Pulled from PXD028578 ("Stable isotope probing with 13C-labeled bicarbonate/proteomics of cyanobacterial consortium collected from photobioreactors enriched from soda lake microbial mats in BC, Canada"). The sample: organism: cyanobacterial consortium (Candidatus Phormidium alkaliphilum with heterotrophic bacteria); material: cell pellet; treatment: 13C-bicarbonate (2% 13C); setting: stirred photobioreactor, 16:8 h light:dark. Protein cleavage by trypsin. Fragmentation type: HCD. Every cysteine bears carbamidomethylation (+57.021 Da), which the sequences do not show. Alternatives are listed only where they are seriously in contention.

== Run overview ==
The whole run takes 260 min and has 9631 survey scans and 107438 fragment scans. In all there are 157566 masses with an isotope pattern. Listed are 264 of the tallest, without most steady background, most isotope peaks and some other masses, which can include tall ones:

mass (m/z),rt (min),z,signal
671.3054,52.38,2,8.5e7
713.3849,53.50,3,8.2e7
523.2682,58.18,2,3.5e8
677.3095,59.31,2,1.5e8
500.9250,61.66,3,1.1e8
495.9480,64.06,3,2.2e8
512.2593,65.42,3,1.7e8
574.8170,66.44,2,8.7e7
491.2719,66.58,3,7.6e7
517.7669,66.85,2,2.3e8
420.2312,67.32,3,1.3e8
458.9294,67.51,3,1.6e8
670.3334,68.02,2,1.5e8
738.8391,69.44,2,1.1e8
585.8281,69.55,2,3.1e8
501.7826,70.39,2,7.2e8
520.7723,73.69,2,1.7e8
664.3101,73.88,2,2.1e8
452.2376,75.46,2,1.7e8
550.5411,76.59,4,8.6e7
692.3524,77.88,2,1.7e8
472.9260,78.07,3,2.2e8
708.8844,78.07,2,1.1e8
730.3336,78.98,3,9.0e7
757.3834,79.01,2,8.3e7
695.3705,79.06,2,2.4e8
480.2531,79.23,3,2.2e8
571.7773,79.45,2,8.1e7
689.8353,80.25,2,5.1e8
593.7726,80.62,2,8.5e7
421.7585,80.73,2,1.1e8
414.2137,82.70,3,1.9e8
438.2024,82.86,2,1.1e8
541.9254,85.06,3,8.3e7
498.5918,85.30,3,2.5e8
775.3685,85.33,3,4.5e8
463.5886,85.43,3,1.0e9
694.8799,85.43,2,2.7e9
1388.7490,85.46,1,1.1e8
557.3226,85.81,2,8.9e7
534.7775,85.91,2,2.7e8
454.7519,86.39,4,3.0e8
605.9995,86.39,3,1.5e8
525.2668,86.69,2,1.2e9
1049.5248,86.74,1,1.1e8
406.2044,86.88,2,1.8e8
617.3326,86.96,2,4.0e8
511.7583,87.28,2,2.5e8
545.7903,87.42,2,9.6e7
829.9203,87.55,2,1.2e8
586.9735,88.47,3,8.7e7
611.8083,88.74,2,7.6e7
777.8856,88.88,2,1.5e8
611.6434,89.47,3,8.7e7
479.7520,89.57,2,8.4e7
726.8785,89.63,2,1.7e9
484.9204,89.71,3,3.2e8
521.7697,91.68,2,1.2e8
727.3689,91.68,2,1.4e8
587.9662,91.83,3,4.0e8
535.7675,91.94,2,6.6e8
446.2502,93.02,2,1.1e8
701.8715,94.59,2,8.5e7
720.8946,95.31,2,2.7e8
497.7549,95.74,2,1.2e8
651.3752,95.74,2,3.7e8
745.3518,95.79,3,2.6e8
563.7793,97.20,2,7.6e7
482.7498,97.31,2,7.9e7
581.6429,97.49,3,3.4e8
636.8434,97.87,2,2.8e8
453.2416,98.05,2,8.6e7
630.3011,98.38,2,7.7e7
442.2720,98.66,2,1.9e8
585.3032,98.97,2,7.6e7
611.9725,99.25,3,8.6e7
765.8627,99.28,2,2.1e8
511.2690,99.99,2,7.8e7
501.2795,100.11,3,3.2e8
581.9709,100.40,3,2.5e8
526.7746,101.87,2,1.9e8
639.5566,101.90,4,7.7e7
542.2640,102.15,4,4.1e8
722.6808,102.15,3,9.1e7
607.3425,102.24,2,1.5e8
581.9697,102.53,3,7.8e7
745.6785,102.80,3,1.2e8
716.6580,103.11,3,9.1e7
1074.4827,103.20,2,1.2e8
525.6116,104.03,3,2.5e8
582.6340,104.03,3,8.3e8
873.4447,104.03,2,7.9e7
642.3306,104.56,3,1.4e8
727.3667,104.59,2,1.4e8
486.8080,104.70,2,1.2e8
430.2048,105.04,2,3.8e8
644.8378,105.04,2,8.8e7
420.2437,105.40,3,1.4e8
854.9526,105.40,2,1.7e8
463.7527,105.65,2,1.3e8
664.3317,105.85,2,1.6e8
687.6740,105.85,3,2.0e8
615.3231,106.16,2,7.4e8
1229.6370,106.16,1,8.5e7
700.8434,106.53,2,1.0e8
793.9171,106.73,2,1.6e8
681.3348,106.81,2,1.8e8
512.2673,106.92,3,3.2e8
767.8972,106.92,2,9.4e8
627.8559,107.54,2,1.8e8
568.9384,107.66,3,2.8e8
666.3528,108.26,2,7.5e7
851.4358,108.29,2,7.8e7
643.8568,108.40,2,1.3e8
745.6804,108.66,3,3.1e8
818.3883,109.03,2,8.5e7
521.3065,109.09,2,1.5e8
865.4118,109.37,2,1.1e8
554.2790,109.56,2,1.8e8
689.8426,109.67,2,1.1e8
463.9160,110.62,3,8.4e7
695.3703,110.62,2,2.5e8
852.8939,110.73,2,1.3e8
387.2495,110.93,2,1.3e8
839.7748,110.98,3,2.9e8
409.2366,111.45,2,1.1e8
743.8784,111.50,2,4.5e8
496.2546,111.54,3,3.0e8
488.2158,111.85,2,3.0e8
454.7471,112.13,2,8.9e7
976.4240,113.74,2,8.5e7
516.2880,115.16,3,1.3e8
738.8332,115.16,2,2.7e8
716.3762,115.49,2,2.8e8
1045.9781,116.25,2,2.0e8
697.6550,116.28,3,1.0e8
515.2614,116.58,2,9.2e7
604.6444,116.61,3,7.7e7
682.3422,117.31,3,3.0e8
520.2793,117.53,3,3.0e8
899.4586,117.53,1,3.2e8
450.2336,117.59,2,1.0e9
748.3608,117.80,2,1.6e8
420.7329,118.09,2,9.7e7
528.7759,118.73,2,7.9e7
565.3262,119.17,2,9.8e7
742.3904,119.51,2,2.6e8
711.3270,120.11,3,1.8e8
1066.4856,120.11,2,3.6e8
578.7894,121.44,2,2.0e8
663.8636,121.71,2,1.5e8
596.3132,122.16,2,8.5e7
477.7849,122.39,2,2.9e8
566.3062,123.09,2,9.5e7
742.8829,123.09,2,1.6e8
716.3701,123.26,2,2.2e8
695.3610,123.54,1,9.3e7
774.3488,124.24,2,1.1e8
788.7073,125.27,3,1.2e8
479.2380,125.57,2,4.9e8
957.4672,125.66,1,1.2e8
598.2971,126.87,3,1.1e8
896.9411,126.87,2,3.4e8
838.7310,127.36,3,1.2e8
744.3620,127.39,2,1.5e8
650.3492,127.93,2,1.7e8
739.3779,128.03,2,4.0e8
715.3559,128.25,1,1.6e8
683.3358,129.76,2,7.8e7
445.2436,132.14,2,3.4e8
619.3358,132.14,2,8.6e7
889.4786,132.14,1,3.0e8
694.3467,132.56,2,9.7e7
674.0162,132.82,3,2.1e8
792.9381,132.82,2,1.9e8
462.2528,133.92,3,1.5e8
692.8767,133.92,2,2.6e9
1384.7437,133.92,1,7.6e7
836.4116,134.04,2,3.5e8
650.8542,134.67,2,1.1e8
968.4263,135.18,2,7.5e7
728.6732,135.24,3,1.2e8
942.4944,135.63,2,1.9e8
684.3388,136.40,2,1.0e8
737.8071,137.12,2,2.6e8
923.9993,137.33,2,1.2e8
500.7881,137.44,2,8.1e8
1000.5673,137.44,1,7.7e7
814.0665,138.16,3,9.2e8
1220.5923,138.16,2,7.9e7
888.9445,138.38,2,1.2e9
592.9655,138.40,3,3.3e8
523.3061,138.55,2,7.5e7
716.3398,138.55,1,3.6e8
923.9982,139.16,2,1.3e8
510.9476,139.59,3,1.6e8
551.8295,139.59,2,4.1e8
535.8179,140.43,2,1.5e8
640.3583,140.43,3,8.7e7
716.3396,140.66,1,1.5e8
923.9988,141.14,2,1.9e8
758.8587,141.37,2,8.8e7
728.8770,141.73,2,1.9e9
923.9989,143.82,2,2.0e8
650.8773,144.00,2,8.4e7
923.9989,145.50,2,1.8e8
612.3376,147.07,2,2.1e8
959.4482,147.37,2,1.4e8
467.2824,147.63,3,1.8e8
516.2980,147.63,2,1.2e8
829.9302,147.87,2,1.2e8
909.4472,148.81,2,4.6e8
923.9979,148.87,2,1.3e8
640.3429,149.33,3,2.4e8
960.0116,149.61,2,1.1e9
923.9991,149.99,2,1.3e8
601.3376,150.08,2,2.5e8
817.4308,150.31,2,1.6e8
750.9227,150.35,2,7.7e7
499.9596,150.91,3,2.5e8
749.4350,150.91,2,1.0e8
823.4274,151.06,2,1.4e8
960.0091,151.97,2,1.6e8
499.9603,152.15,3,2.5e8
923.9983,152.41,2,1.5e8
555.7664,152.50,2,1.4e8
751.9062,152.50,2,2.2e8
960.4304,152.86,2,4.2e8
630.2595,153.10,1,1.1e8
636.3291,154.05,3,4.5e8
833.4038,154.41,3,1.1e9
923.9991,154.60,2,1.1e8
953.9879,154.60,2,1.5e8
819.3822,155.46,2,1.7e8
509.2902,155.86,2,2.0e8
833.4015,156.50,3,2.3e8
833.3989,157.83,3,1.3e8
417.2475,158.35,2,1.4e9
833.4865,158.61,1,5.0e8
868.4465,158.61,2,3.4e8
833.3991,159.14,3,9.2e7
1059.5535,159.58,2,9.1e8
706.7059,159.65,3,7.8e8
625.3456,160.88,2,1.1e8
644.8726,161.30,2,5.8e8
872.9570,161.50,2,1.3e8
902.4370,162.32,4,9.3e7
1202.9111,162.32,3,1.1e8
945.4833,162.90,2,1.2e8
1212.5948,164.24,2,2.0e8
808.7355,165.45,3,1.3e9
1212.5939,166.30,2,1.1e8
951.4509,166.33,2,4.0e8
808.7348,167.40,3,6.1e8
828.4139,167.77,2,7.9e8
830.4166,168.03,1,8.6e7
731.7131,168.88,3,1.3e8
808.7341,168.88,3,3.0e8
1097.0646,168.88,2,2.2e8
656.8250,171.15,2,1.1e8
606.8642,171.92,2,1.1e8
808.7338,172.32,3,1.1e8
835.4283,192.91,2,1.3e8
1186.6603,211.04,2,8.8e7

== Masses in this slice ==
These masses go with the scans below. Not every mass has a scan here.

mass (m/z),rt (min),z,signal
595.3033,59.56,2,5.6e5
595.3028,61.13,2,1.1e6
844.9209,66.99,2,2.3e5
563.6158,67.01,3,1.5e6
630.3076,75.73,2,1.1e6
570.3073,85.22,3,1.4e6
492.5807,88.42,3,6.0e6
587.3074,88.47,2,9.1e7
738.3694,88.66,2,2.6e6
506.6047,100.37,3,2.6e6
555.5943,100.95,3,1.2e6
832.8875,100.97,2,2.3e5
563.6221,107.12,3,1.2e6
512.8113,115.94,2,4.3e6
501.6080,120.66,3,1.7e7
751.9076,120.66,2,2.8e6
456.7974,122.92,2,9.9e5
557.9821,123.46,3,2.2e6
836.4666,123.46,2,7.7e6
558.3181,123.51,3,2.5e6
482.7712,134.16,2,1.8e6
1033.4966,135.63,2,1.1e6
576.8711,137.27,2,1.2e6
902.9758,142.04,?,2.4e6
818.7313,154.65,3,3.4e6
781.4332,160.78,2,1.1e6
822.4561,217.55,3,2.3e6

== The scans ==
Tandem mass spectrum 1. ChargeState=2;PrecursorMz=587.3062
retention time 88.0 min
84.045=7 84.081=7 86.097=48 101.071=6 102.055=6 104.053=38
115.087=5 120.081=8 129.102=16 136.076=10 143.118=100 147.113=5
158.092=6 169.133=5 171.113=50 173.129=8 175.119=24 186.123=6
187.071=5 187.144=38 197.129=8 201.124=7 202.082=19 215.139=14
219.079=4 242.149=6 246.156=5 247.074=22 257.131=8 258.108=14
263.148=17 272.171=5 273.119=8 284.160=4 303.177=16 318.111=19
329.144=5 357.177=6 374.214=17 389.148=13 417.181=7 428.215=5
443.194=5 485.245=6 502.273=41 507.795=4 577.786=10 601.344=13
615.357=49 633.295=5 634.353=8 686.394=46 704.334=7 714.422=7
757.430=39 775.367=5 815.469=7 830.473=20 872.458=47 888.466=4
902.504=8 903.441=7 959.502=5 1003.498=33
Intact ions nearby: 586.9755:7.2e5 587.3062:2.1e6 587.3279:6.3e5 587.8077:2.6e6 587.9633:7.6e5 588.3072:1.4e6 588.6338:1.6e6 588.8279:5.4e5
Match: AVMDAAIQAGAR
Confidence: 0.99
Fragment matches: 84.05 -> imm Q-17, 86.10 -> imm L/I, 101.07 -> imm Q, 104.05 -> imm M, 143.12 -> a2, 158.09 -> y1-17, 171.11 -> b2, 175.12 -> y1, 187.07 -> internal-DA, 219.08 -> internal-MD-28, 242.15 -> internal-IQ, 246.16 -> y2, 247.07 -> internal-MD, 258.11 -> internal-DAA, 303.18 -> y3, 318.11 -> internal-MDA, 374.21 -> y4, 389.15 -> internal-MDAA, 417.18 -> b4, 428.22 -> y9-17^2+, 485.25 -> y5-17, 502.27 -> y5, 615.36 -> y6, 686.39 -> y7, 757.43 -> y8, 872.46 -> y9, 1003.50 -> y10

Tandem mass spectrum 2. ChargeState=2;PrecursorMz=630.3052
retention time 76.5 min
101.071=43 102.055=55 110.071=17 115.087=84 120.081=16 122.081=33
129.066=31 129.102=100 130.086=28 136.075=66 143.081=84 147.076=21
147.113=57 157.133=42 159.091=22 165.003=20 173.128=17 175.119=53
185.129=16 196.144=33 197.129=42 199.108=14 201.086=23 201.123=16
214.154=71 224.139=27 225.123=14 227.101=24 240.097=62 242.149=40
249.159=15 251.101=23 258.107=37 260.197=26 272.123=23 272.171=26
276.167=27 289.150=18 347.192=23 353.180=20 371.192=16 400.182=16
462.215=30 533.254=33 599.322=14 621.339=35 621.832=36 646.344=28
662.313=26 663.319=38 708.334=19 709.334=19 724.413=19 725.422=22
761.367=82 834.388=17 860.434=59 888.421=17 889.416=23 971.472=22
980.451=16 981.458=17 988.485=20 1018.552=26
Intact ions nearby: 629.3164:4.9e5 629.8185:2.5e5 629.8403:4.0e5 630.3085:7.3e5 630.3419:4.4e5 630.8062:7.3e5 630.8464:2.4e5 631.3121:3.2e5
Match: AAEQVDLADAEK
Confidence: 0.90
Fragment matches: 101.07 -> imm Q, 102.06 -> imm E, 115.09 -> a2, 129.10 -> y1-18, 130.09 -> y1-17, 143.08 -> b2, 147.11 -> y1, 258.11 -> internal-ADA, 272.12 -> b3, 347.19 -> y3, 371.19 -> internal-LADA, 400.18 -> b4, 462.22 -> y4, 533.25 -> y5, 646.34 -> y6, 761.37 -> y7, 860.43 -> y8, 971.47 -> y9-17, 988.49 -> y9

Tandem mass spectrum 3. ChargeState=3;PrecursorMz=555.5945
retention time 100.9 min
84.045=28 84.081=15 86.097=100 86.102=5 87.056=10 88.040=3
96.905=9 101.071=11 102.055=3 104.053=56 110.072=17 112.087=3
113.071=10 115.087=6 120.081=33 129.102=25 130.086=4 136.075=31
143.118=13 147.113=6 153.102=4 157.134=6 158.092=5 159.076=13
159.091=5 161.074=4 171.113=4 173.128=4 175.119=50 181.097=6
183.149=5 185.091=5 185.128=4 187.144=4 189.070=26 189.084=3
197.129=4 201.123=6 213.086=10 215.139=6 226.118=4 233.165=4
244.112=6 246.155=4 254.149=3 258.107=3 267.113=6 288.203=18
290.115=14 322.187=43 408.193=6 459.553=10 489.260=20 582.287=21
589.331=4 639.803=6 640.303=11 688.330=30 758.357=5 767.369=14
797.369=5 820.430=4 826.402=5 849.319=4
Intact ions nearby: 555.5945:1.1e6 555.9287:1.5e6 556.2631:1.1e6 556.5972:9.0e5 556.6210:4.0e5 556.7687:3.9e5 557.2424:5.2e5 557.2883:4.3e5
Match: MGTPDADRELQEFR
Confidence: 0.99
Fragment matches: 84.05 -> imm E-18, 86.10 -> imm L/I, 88.04 -> imm D, 101.07 -> imm Q, 102.06 -> imm E, 104.05 -> imm M, 112.09 -> imm R-17, 120.08 -> imm F, 158.09 -> y1-17, 159.08 -> internal-GT, 161.07 -> a2, 175.12 -> y1, 185.09 -> internal-PD-28, 189.07 -> b2, 213.09 -> internal-PD, 226.12 -> y3^2+, 258.11 -> internal-QE, 290.12 -> b3, 322.19 -> y2, 489.26 -> y7^2+, 582.29 -> y9^2+, 639.80 -> y10^2+, 688.33 -> y11^2+, 758.36 -> y13-18^2+, 767.37 -> y13^2+

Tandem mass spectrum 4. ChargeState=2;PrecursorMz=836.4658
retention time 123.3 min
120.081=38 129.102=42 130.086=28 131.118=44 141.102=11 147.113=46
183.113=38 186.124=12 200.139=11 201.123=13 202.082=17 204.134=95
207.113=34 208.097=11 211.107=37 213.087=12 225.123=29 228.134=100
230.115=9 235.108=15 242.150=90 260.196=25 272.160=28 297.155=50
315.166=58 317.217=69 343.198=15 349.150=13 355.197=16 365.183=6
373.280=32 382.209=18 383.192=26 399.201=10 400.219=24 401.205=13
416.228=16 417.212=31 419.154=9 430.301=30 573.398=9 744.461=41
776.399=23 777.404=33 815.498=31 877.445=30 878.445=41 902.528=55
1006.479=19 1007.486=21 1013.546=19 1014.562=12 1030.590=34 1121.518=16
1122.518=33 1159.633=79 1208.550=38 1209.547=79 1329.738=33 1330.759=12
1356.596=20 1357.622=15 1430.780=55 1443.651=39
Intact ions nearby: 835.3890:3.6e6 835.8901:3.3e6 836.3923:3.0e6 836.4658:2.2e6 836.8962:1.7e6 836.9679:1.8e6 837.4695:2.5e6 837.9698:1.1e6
Match: LQTGIEQSAGNSILIK
Confidence: 0.99
Fragment matches: 129.10 -> y1-18, 130.09 -> y1-17, 147.11 -> y1, 225.12 -> b2-17, 242.15 -> b2, 260.20 -> y2, 272.16 -> internal-TGI, 343.20 -> b3, 373.28 -> y3, 382.21 -> b4-18, 383.19 -> b4-17, 400.22 -> b4, 401.21 -> internal-TGIE, 573.40 -> y5, 744.46 -> y7, 815.50 -> y8, 902.53 -> y9, 1030.59 -> y10, 1159.63 -> y11, 1329.74 -> y13, 1430.78 -> y14
Looks chimeric with: LNSFSDETGCEILGK, charge 2, m/z 835.39; its peaks: 204.13 -> y2, 228.13 -> b2, 315.17 -> b3, 317.22 -> y3, 430.30 -> y4, 776.40 -> y7, 877.45 -> y8, 1121.52 -> y10, 1208.55 -> y11

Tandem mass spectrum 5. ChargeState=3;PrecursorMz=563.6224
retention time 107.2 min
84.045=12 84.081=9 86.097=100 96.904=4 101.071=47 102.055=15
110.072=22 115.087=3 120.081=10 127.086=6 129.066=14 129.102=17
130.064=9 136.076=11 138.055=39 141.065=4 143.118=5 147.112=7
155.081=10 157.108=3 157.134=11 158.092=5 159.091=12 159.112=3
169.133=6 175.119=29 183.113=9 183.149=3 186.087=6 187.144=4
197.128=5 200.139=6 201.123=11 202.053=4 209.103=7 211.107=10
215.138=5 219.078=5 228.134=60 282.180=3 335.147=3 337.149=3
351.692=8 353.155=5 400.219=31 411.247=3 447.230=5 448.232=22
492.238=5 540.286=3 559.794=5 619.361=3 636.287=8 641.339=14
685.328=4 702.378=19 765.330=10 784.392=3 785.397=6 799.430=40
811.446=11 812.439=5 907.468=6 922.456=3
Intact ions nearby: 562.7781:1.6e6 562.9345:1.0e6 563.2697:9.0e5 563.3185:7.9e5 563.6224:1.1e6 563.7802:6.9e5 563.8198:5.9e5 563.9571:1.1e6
Match: HAGSPWELGLTEVHR
Confidence: 0.99
Fragment matches: 84.05 -> imm E-18, 86.10 -> imm L/I, 102.06 -> imm E, 110.07 -> imm H, 157.11 -> y1-18, 158.09 -> y1-17, 159.09 -> imm W, 175.12 -> y1, 209.10 -> b2, 335.15 -> b4-18, 353.16 -> b4, 411.25 -> y3, 540.29 -> y4, 636.29 -> b6, 641.34 -> y5, 765.33 -> b7, 811.45 -> y7

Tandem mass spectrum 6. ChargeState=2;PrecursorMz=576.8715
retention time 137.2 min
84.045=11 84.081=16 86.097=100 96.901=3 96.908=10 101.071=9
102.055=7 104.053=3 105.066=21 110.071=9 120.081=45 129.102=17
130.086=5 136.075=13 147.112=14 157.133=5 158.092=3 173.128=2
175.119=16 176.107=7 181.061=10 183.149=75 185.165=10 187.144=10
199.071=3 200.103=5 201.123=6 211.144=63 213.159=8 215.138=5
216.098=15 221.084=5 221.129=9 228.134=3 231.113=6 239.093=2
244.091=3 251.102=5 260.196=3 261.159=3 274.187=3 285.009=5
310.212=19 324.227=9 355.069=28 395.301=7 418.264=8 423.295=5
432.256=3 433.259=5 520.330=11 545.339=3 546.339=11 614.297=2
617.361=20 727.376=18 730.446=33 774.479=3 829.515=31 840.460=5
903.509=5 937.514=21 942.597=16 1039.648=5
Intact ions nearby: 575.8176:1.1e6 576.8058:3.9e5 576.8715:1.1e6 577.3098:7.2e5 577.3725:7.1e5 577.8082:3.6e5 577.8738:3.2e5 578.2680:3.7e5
Match: IPLVLAQGTLK
Confidence: 0.99
Fragment matches: 84.05 -> imm Q-17, 84.08 -> imm K-17, 86.10 -> imm L/I, 101.07 -> imm Q, 129.10 -> y1-18, 130.09 -> y1-17, 147.11 -> y1, 183.15 -> a2, 185.17 -> internal-LV-28, 187.14 -> internal-TL-28, 200.10 -> internal-AQ, 211.14 -> b2, 213.16 -> internal-LV, 215.14 -> internal-TL, 260.20 -> y2, 310.21 -> internal-PLV, 324.23 -> b3, 395.30 -> a4, 418.26 -> y4, 423.30 -> b4, 520.33 -> y10^2+, 617.36 -> y6, 730.45 -> y7, 774.48 -> b8-18, 829.52 -> y8, 942.60 -> y9, 1039.65 -> y10

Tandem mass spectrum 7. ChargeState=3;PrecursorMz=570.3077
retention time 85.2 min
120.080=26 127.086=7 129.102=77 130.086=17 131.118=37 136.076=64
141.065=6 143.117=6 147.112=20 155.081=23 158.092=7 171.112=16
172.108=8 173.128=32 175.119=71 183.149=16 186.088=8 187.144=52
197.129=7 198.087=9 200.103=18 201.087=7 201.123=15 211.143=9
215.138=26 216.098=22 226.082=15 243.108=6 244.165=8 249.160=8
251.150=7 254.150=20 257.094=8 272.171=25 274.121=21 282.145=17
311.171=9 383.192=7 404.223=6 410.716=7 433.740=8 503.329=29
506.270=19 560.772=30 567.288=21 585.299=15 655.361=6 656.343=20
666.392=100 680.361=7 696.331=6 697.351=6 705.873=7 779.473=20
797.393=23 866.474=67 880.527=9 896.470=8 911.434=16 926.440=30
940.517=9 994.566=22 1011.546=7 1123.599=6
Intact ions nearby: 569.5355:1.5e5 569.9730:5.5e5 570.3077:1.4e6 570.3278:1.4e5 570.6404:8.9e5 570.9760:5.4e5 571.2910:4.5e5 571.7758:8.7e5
Match: QAVTNAENTIYSIKR with an M+1 precursor
Confidence: 0.99
Fragment matches: 136.08 -> imm Y, 158.09 -> y1-17, 172.11 -> a2, 175.12 -> y1, 200.10 -> b2, 282.15 -> b3-17, 383.19 -> b4-17, 503.33 -> y4, 567.29 -> b6-18, 585.30 -> b6, 666.39 -> y5, 696.33 -> b7-18, 779.47 -> y6, 880.53 -> y7, 994.57 -> y8, 1123.60 -> y9

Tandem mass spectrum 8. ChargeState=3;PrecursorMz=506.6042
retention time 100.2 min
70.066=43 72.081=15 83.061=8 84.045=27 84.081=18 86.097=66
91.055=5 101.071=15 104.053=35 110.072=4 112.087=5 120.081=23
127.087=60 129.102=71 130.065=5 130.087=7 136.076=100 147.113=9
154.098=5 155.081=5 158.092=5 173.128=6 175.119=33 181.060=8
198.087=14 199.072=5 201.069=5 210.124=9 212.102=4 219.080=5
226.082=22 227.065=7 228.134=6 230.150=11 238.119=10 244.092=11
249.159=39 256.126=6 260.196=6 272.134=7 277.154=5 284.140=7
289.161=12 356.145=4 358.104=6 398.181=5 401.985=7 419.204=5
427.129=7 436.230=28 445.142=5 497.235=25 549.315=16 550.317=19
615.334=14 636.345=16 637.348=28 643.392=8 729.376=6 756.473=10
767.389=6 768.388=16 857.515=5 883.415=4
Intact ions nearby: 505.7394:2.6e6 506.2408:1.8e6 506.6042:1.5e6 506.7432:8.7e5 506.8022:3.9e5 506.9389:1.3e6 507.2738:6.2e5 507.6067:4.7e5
Match: YITKPWNPEELK
Confidence: 0.80
Fragment matches: 70.07 -> imm P, 84.05 -> imm E-18, 84.08 -> imm K-17, 86.10 -> imm L/I, 129.10 -> y1-18, 130.09 -> y1-17, 136.08 -> imm Y, 147.11 -> y1, 249.16 -> a2, 260.20 -> y2, 277.15 -> b2, 356.15 -> internal-PEE, 398.18 -> internal-PWN, 615.33 -> y5, 729.38 -> y6

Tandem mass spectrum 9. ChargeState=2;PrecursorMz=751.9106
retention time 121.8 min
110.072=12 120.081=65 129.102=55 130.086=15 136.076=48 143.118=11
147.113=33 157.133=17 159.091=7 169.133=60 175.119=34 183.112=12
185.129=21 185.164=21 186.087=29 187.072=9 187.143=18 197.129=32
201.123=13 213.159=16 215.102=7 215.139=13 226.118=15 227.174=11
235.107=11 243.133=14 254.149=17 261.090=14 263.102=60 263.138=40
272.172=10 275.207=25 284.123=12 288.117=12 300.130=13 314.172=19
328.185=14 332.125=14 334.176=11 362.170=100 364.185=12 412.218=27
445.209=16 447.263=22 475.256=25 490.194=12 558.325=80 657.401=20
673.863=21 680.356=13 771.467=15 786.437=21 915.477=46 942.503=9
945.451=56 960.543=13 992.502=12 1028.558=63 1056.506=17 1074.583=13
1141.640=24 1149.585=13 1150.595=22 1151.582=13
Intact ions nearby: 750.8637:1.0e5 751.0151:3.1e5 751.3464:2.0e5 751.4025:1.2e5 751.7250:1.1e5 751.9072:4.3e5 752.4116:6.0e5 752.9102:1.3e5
Match: FDVILEEVPADKK
Confidence: 0.99
Fragment matches: 120.08 -> imm F, 129.10 -> y1-18, 130.09 -> y1-17, 147.11 -> y1, 235.11 -> a2, 263.10 -> b2, 275.21 -> y2, 284.12 -> internal-PAD, 328.19 -> internal-DVI, 334.18 -> a3, 362.17 -> b3, 412.22 -> internal-PADK, 447.26 -> a4, 475.26 -> b4, 558.33 -> y5, 786.44 -> y7, 915.48 -> y8, 1028.56 -> y9, 1141.64 -> y10

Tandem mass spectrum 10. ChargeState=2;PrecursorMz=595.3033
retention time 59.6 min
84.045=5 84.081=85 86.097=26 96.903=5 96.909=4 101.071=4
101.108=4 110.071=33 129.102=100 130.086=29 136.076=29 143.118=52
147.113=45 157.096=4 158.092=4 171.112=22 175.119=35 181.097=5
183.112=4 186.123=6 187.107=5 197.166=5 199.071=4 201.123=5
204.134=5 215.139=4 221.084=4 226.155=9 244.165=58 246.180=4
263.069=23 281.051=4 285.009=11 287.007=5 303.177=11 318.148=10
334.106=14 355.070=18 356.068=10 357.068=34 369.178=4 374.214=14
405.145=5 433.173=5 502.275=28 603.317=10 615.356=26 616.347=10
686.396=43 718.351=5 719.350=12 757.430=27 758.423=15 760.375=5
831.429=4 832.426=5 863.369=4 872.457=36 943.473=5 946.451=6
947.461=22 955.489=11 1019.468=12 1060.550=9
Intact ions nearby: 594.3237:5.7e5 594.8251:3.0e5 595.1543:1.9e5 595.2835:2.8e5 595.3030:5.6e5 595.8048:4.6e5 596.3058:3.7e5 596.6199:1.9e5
Relative to scan 1, this peptide measures about 15.99 Da heavier. Recurring here: that scan's y1, y3, y4, y5, y6, y7, y8 and y9. Moved by the same mass: that scan's b4 to 433.17.
Match: AVM(+15.99)DAAIQAGAR
Confidence: 0.99
Fragment matches: 84.05 -> imm Q-17, 86.10 -> imm L/I, 101.07 -> imm Q, 143.12 -> a2, 158.09 -> y1-17, 171.11 -> b2, 175.12 -> y1, 303.18 -> y3, 318.15 -> b3, 334.11 -> internal-M(+15.99)DA, 369.18 -> b4-64, 374.21 -> y4, 405.15 -> internal-M(+15.99)DAA, 433.17 -> b4, 502.28 -> y5, 615.36 -> y6, 686.40 -> y7, 757.43 -> y8, 872.46 -> y9, 955.49 -> y10-64

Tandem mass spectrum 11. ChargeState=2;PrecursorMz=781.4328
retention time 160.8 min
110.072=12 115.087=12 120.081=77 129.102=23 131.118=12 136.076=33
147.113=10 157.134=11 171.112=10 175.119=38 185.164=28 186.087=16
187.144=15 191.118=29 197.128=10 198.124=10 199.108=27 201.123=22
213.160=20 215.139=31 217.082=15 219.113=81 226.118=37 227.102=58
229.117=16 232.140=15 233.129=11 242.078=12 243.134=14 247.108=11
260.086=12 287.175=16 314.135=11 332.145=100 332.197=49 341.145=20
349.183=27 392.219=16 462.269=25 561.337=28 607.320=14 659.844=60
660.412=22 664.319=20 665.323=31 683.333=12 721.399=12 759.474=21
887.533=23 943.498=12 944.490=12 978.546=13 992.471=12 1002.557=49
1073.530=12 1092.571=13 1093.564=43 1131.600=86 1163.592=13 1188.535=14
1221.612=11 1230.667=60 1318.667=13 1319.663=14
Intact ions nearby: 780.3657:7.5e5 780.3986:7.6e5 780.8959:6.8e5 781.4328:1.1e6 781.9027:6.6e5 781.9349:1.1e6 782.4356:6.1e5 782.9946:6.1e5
Match: FAIVEDQVVVLSSR
Confidence: 0.99
Fragment matches: 120.08 -> imm F, 175.12 -> y1, 191.12 -> a2, 219.11 -> b2, 332.20 -> b3, 349.18 -> y3, 462.27 -> y4, 561.34 -> y5, 607.32 -> y11-17^2+, 759.47 -> y7, 887.53 -> y8, 1002.56 -> y9, 1131.60 -> y10, 1230.67 -> y11

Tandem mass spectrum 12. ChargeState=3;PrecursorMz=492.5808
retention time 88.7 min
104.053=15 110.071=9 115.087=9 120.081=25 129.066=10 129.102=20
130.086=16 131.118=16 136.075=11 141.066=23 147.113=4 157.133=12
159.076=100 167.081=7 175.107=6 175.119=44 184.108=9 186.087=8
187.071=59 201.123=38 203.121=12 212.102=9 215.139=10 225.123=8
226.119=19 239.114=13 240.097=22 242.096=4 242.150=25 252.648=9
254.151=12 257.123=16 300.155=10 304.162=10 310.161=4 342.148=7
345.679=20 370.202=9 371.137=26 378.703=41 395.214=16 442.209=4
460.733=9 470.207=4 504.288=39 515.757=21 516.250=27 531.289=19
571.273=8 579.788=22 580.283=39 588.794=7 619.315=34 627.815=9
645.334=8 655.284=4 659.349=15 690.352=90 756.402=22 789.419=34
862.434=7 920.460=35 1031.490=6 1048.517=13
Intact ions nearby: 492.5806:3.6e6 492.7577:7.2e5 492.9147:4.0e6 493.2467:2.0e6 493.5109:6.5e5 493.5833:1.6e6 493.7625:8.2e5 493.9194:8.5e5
Match: DALQQMVADSNKR
Confidence: 0.99
Fragment matches: 104.05 -> imm M, 159.08 -> a2, 175.12 -> y1, 187.07 -> b2, 242.15 -> internal-LQ, 252.65 -> y4^2+, 257.12 -> internal-QQ, 300.16 -> b3, 310.16 -> y5^2+, 345.68 -> y6^2+, 395.21 -> y7^2+, 460.73 -> y8^2+, 504.29 -> y4, 515.76 -> y9-18^2+, 516.25 -> y9-17^2+, 579.79 -> y10-18^2+, 580.28 -> y10-17^2+, 588.79 -> y10^2+, 619.32 -> y5, 645.33 -> y11^2+, 690.35 -> y6, 789.42 -> y7, 920.46 -> y8, 1031.49 -> y9-17, 1048.52 -> y9

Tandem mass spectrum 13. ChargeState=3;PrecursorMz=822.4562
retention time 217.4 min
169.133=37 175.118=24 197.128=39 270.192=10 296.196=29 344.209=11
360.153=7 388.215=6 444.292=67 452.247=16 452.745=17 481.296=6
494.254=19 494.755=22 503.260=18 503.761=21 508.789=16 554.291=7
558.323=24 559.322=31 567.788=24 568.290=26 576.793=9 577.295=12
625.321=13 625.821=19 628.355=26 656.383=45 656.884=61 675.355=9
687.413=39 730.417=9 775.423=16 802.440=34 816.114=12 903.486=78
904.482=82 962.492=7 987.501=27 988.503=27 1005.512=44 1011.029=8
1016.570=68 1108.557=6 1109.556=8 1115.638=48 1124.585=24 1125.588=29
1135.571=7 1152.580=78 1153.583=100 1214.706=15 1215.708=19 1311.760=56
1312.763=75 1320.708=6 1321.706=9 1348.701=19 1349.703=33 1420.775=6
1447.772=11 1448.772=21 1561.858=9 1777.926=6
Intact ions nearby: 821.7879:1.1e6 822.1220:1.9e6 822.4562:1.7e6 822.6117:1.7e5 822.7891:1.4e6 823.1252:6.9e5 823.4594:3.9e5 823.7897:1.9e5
Match: unassigned

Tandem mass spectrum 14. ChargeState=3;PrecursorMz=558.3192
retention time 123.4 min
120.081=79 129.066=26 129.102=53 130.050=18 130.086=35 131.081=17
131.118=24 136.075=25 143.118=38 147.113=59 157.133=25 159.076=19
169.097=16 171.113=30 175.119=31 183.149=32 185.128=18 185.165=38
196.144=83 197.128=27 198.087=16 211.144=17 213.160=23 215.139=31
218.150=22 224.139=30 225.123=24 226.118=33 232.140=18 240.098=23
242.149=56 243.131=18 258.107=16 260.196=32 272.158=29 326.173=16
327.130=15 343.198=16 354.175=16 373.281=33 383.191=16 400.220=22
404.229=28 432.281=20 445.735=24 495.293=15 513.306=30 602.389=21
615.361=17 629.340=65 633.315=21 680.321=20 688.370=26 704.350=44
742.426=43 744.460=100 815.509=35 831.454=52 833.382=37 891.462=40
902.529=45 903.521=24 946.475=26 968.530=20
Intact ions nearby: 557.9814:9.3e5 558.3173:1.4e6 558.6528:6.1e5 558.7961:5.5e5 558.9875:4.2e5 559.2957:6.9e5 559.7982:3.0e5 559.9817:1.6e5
Match: LQTGIEQSAGNSILIK with an M+1 precursor
Confidence: 0.90
Fragment matches: 129.10 -> y1-18, 130.09 -> y1-17, 147.11 -> y1, 224.14 -> b2-18, 225.12 -> b2-17, 242.15 -> b2, 260.20 -> y2, 272.16 -> internal-TGI, 326.17 -> b3-17, 343.20 -> b3, 373.28 -> y3, 383.19 -> b4-17, 400.22 -> b4, 495.29 -> b5-18, 513.31 -> b5, 744.46 -> y7, 815.51 -> y8, 902.53 -> y9

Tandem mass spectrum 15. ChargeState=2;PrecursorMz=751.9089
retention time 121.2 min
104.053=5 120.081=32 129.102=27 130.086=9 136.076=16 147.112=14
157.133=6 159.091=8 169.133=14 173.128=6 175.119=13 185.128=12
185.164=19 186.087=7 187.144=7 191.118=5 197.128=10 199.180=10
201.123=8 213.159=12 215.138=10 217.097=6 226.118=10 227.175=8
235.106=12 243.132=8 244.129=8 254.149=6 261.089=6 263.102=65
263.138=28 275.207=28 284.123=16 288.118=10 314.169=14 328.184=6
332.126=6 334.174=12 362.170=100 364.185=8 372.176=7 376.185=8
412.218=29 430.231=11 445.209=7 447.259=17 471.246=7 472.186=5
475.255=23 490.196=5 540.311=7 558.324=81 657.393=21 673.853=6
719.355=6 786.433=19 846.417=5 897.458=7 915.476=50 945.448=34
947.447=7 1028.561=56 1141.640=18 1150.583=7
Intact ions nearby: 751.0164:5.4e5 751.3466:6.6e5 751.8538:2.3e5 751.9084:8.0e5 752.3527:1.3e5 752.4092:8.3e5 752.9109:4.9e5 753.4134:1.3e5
Same precursor as scan 9. Recurring here: that scan's b4, y1, y2, y5, y7, y8, y9 and y10.
Match: FDVILEEVPADKK
Confidence: 0.99
Fragment matches: 120.08 -> imm F, 129.10 -> y1-18, 130.09 -> y1-17, 147.11 -> y1, 169.13 -> internal-VP-28, 185.16 -> internal-VI-28, 197.13 -> internal-VP, 199.18 -> internal-IL-28, 213.16 -> internal-VI, 215.14 -> internal-LE-28, 227.18 -> internal-IL, 235.11 -> a2, 243.13 -> internal-LE, 244.13 -> internal-DK, 263.10 -> b2, 275.21 -> y2, 284.12 -> internal-PAD, 328.18 -> internal-DVI, 334.17 -> a3, 362.17 -> b3, 372.18 -> internal-LEE, 412.22 -> internal-PADK, 447.26 -> a4, 471.25 -> internal-LEEV, 475.26 -> b4, 540.31 -> y5-18, 558.32 -> y5, 657.39 -> y6, 786.43 -> y7, 846.42 -> b7, 897.46 -> y8-18, 915.48 -> y8, 1028.56 -> y9, 1141.64 -> y10

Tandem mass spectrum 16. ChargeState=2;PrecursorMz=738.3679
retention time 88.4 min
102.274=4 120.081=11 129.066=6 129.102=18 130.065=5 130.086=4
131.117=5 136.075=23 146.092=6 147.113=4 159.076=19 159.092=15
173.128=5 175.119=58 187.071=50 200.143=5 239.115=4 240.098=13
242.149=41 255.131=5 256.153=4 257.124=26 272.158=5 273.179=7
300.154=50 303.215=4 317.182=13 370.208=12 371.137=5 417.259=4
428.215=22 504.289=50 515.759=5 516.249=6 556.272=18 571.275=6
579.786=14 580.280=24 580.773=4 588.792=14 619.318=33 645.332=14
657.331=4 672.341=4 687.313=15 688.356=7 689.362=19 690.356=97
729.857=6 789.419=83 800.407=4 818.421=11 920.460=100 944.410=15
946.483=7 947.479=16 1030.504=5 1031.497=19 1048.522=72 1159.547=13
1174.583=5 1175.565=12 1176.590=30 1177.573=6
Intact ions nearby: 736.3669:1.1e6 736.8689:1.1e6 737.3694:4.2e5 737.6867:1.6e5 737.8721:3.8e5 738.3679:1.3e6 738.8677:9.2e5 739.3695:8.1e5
Same neutral mass as scan 12, at another charge and at about the same time. The peaks in common include that scan's y4, y5, y6, y7, y8, y9, y10^2+ and y11^2+.
Match: DALQQMVADSNKR
Confidence: 0.99
Fragment matches: 159.08 -> a2, 175.12 -> y1, 187.07 -> b2, 242.15 -> internal-LQ, 257.12 -> internal-QQ, 272.16 -> a3, 300.15 -> b3, 303.22 -> y2, 370.21 -> internal-LQQ, 417.26 -> y3, 428.22 -> b4, 504.29 -> y4, 515.76 -> y9-18^2+, 516.25 -> y9-17^2+, 556.27 -> b5, 579.79 -> y10-18^2+, 580.28 -> y10-17^2+, 588.79 -> y10^2+, 619.32 -> y5, 645.33 -> y11^2+, 672.34 -> y6-18, 687.31 -> b6, 690.36 -> y6, 729.86 -> parent-17^2+, 789.42 -> y7, 920.46 -> y8, 1030.50 -> y9-18, 1031.50 -> y9-17, 1048.52 -> y9, 1159.55 -> y10-17, 1176.59 -> y10

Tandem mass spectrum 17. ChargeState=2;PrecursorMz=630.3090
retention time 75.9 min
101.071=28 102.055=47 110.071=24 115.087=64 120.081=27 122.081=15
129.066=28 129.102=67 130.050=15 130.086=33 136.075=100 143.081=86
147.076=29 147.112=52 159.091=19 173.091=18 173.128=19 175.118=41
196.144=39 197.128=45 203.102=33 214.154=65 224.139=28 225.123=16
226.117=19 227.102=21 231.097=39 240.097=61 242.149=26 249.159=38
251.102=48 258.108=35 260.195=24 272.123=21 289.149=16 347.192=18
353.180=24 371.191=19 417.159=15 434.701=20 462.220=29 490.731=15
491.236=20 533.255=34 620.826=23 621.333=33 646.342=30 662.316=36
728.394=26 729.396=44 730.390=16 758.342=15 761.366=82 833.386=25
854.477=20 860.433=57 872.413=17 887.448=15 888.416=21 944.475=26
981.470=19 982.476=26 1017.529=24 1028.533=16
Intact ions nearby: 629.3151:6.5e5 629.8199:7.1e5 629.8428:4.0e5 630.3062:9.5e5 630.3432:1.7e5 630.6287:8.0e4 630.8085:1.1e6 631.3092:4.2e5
The same precursor as scan 2. Shared peaks include that scan's b3, y1, y3, y4, y5, y6, y7 and y8.
Match: AAEQVDLADAEK
Confidence: 0.99
Fragment matches: 101.07 -> imm Q, 102.06 -> imm E, 115.09 -> a2, 129.10 -> y1-18, 130.09 -> y1-17, 143.08 -> b2, 147.11 -> y1, 258.11 -> internal-ADA, 272.12 -> b3, 347.19 -> y3, 371.19 -> internal-LADA, 462.22 -> y4, 533.26 -> y5, 646.34 -> y6, 761.37 -> y7, 860.43 -> y8

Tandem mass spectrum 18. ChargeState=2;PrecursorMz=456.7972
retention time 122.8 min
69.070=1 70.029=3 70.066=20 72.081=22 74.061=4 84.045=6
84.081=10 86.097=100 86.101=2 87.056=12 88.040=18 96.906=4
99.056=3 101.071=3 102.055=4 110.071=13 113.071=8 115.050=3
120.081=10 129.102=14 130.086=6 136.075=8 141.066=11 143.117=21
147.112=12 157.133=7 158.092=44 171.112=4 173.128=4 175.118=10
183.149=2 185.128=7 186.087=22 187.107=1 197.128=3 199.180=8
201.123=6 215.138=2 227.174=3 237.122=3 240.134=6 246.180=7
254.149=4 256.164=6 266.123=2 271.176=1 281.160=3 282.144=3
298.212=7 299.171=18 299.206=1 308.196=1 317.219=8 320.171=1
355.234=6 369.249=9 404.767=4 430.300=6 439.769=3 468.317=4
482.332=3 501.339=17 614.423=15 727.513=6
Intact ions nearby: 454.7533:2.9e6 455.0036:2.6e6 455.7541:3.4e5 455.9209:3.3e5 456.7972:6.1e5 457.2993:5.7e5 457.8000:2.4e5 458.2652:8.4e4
Match: NALIALAVK
Confidence: 0.99
Fragment matches: 72.08 -> imm V, 84.08 -> imm K-17, 86.10 -> imm L/I, 87.06 -> a1, 129.10 -> y1-18, 130.09 -> y1-17, 143.12 -> internal-AV-28, 147.11 -> y1, 157.13 -> internal-AL-28, 158.09 -> a2, 171.11 -> internal-AV, 185.13 -> internal-AL, 186.09 -> b2, 199.18 -> internal-LI-28, 227.17 -> internal-LI, 246.18 -> y2, 256.16 -> internal-ALA, 271.18 -> a3, 281.16 -> b3-18, 282.14 -> b3-17, 298.21 -> internal-ALI, 299.17 -> b3, 299.21 -> y6-17^2+, 317.22 -> y3, 355.23 -> internal-ALAV, 369.25 -> internal-ALIA, 430.30 -> y4, 501.34 -> y5, 614.42 -> y6, 727.51 -> y7

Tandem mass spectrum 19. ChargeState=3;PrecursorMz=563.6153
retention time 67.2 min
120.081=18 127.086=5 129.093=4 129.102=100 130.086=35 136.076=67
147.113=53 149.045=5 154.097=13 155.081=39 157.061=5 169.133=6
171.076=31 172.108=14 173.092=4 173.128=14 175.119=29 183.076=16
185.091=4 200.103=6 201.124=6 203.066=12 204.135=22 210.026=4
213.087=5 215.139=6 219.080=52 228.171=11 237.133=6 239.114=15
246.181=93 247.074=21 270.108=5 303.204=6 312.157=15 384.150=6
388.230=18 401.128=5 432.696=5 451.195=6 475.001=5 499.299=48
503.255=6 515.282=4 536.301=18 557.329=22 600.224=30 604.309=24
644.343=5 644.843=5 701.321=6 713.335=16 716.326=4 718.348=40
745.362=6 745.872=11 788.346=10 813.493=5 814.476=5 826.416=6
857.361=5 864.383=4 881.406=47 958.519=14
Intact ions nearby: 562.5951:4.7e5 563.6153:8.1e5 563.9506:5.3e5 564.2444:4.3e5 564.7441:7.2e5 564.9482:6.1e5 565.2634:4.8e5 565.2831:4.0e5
Match: QASDTDLGSKEPVDVK
Confidence: 0.99
Fragment matches: 129.10 -> y1-18, 130.09 -> y1-17, 147.11 -> y1, 172.11 -> a2, 183.08 -> b2-17, 200.10 -> b2, 228.17 -> y2-18, 246.18 -> y2, 270.11 -> b3-17, 312.16 -> internal-PVD, 384.15 -> b4-18, 536.30 -> y10^2+, 557.33 -> y5, 600.22 -> b6-18, 644.34 -> y12^2+, 644.84 -> y12^2+ isotope, 788.35 -> b8, 857.36 -> b9-18, 958.52 -> y9

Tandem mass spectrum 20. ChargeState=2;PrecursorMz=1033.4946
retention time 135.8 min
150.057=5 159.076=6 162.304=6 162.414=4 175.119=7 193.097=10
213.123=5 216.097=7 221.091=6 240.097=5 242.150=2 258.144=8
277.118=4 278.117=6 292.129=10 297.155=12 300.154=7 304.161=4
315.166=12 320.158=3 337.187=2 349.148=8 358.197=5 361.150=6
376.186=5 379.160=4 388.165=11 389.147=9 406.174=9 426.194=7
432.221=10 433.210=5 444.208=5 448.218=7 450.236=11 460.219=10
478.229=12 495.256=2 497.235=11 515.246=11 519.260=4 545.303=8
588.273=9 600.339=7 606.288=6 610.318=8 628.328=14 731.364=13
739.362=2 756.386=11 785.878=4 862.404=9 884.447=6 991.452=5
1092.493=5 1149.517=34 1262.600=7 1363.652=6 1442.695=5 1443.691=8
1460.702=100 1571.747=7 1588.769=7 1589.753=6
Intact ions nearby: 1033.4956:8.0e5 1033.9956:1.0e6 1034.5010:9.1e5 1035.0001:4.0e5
Match: SAVGYQPTLGTEMGELQER
Confidence: 0.99
Fragment matches: 159.08 -> b2, 175.12 -> y1, 193.10 -> internal-GY-28, 221.09 -> internal-GY, 242.15 -> internal-LQ, 258.14 -> b3, 292.13 -> internal-YQ, 297.16 -> b4-18, 300.15 -> internal-GEL, 304.16 -> y2, 315.17 -> b4, 320.16 -> internal-VGY, 349.15 -> internal-GYQ, 432.22 -> y3, 448.22 -> internal-VGYQ, 450.24 -> a5, 460.22 -> b5-18, 478.23 -> b5, 545.30 -> y4, 588.27 -> b6-18, 606.29 -> b6, 731.36 -> y6, 785.88 -> y14-18^2+, 862.40 -> y7, 991.45 -> y8, 1092.49 -> y9, 1149.52 -> y10, 1262.60 -> y11, 1363.65 -> y12, 1442.70 -> y13-18, 1443.69 -> y13-17, 1460.70 -> y13, 1571.75 -> y14-17, 1588.77 -> y14

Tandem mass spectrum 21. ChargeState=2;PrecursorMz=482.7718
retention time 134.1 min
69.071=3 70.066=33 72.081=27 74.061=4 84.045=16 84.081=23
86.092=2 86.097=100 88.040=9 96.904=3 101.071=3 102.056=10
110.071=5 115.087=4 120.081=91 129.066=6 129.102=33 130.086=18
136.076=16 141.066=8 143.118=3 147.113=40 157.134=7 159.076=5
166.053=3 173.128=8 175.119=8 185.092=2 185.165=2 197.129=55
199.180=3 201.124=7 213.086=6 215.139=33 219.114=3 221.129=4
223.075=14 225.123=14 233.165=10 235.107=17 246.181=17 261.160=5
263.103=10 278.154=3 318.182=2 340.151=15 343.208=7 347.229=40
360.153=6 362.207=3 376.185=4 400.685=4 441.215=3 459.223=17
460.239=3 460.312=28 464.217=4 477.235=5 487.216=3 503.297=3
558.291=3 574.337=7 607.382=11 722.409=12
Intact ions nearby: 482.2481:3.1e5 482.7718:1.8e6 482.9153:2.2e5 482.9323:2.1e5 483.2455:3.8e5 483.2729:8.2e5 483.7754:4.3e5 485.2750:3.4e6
Match: ELDFITVK
Confidence: 0.99
Fragment matches: 72.08 -> imm V, 74.06 -> imm T, 84.05 -> imm E-18, 84.08 -> imm K-17, 86.10 -> imm L/I, 88.04 -> imm D, 102.06 -> a1, 120.08 -> imm F, 129.10 -> y1-18, 130.09 -> y1-17, 147.11 -> y1, 173.13 -> internal-TV-28, 201.12 -> internal-TV, 215.14 -> a2, 225.12 -> b2-18, 233.17 -> internal-FI-28, 235.11 -> internal-DF-28, 246.18 -> y2, 261.16 -> internal-FI, 263.10 -> internal-DF, 340.15 -> b3-18, 347.23 -> y3, 362.21 -> internal-FIT, 376.19 -> internal-LDF, 460.31 -> y4, 477.24 -> internal-DFIT, 487.22 -> b4-18, 607.38 -> y5, 722.41 -> y6

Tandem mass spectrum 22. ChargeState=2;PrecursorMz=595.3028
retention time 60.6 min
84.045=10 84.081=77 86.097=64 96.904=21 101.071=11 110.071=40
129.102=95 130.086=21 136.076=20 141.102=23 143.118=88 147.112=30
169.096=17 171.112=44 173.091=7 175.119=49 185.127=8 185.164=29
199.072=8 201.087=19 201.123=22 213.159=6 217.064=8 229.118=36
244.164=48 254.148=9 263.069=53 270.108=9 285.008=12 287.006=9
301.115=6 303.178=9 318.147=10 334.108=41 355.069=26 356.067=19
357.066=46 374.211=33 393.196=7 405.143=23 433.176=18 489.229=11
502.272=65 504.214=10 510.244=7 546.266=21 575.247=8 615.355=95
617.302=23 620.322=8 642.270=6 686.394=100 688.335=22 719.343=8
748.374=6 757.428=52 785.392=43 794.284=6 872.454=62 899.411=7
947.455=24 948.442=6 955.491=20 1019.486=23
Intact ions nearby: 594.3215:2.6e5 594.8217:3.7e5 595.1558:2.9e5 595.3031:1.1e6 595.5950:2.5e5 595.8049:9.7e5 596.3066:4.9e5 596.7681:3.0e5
Same precursor as scan 10. Recurring here: that scan's y1, y3, y4, y5, y6, y7, y8 and y9.
Match: AVM(+15.99)DAAIQAGAR
Confidence: 0.99
Fragment matches: 84.05 -> imm Q-17, 86.10 -> imm L/I, 101.07 -> imm Q, 143.12 -> a2, 171.11 -> b2, 175.12 -> y1, 185.13 -> internal-AI, 254.15 -> b3-64, 263.07 -> internal-M(+15.99)D, 303.18 -> y3, 318.15 -> b3, 334.11 -> internal-M(+15.99)DA, 374.21 -> y4, 405.14 -> internal-M(+15.99)DAA, 433.18 -> b4, 502.27 -> y5, 504.21 -> b5, 510.24 -> y10^2+, 575.25 -> b6, 615.36 -> y6, 686.39 -> y7, 688.34 -> b7, 757.43 -> y8, 872.45 -> y9, 955.49 -> y10-64, 1019.49 -> y10

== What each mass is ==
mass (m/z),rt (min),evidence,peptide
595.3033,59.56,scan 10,AVM(+15.99)DAAIQAGAR
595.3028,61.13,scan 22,AVM(+15.99)DAAIQAGAR
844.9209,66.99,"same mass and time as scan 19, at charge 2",QASDTDLGSKEPVDVK
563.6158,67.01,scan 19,QASDTDLGSKEPVDVK
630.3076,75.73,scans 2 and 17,AAEQVDLADAEK
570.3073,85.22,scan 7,QAVTNAENTIYSIKR with an M+1 precursor
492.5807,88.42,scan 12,DALQQMVADSNKR
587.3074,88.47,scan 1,AVMDAAIQAGAR
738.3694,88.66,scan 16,DALQQMVADSNKR
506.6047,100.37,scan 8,YITKPWNPEELK (uncertain)
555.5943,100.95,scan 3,MGTPDADRELQEFR
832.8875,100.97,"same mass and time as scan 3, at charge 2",MGTPDADRELQEFR
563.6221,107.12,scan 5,HAGSPWELGLTEVHR
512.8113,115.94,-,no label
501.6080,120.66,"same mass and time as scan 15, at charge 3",FDVILEEVPADKK
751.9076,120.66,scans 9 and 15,FDVILEEVPADKK
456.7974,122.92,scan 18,NALIALAVK
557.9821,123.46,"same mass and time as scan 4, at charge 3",LQTGIEQSAGNSILIK
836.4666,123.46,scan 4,LQTGIEQSAGNSILIK
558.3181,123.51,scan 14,LQTGIEQSAGNSILIK with an M+1 precursor
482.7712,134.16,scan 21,ELDFITVK
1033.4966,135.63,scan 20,SAVGYQPTLGTEMGELQER
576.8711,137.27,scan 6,IPLVLAQGTLK
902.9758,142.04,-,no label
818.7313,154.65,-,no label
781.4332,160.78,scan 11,FAIVEDQVVVLSSR
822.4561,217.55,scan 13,no label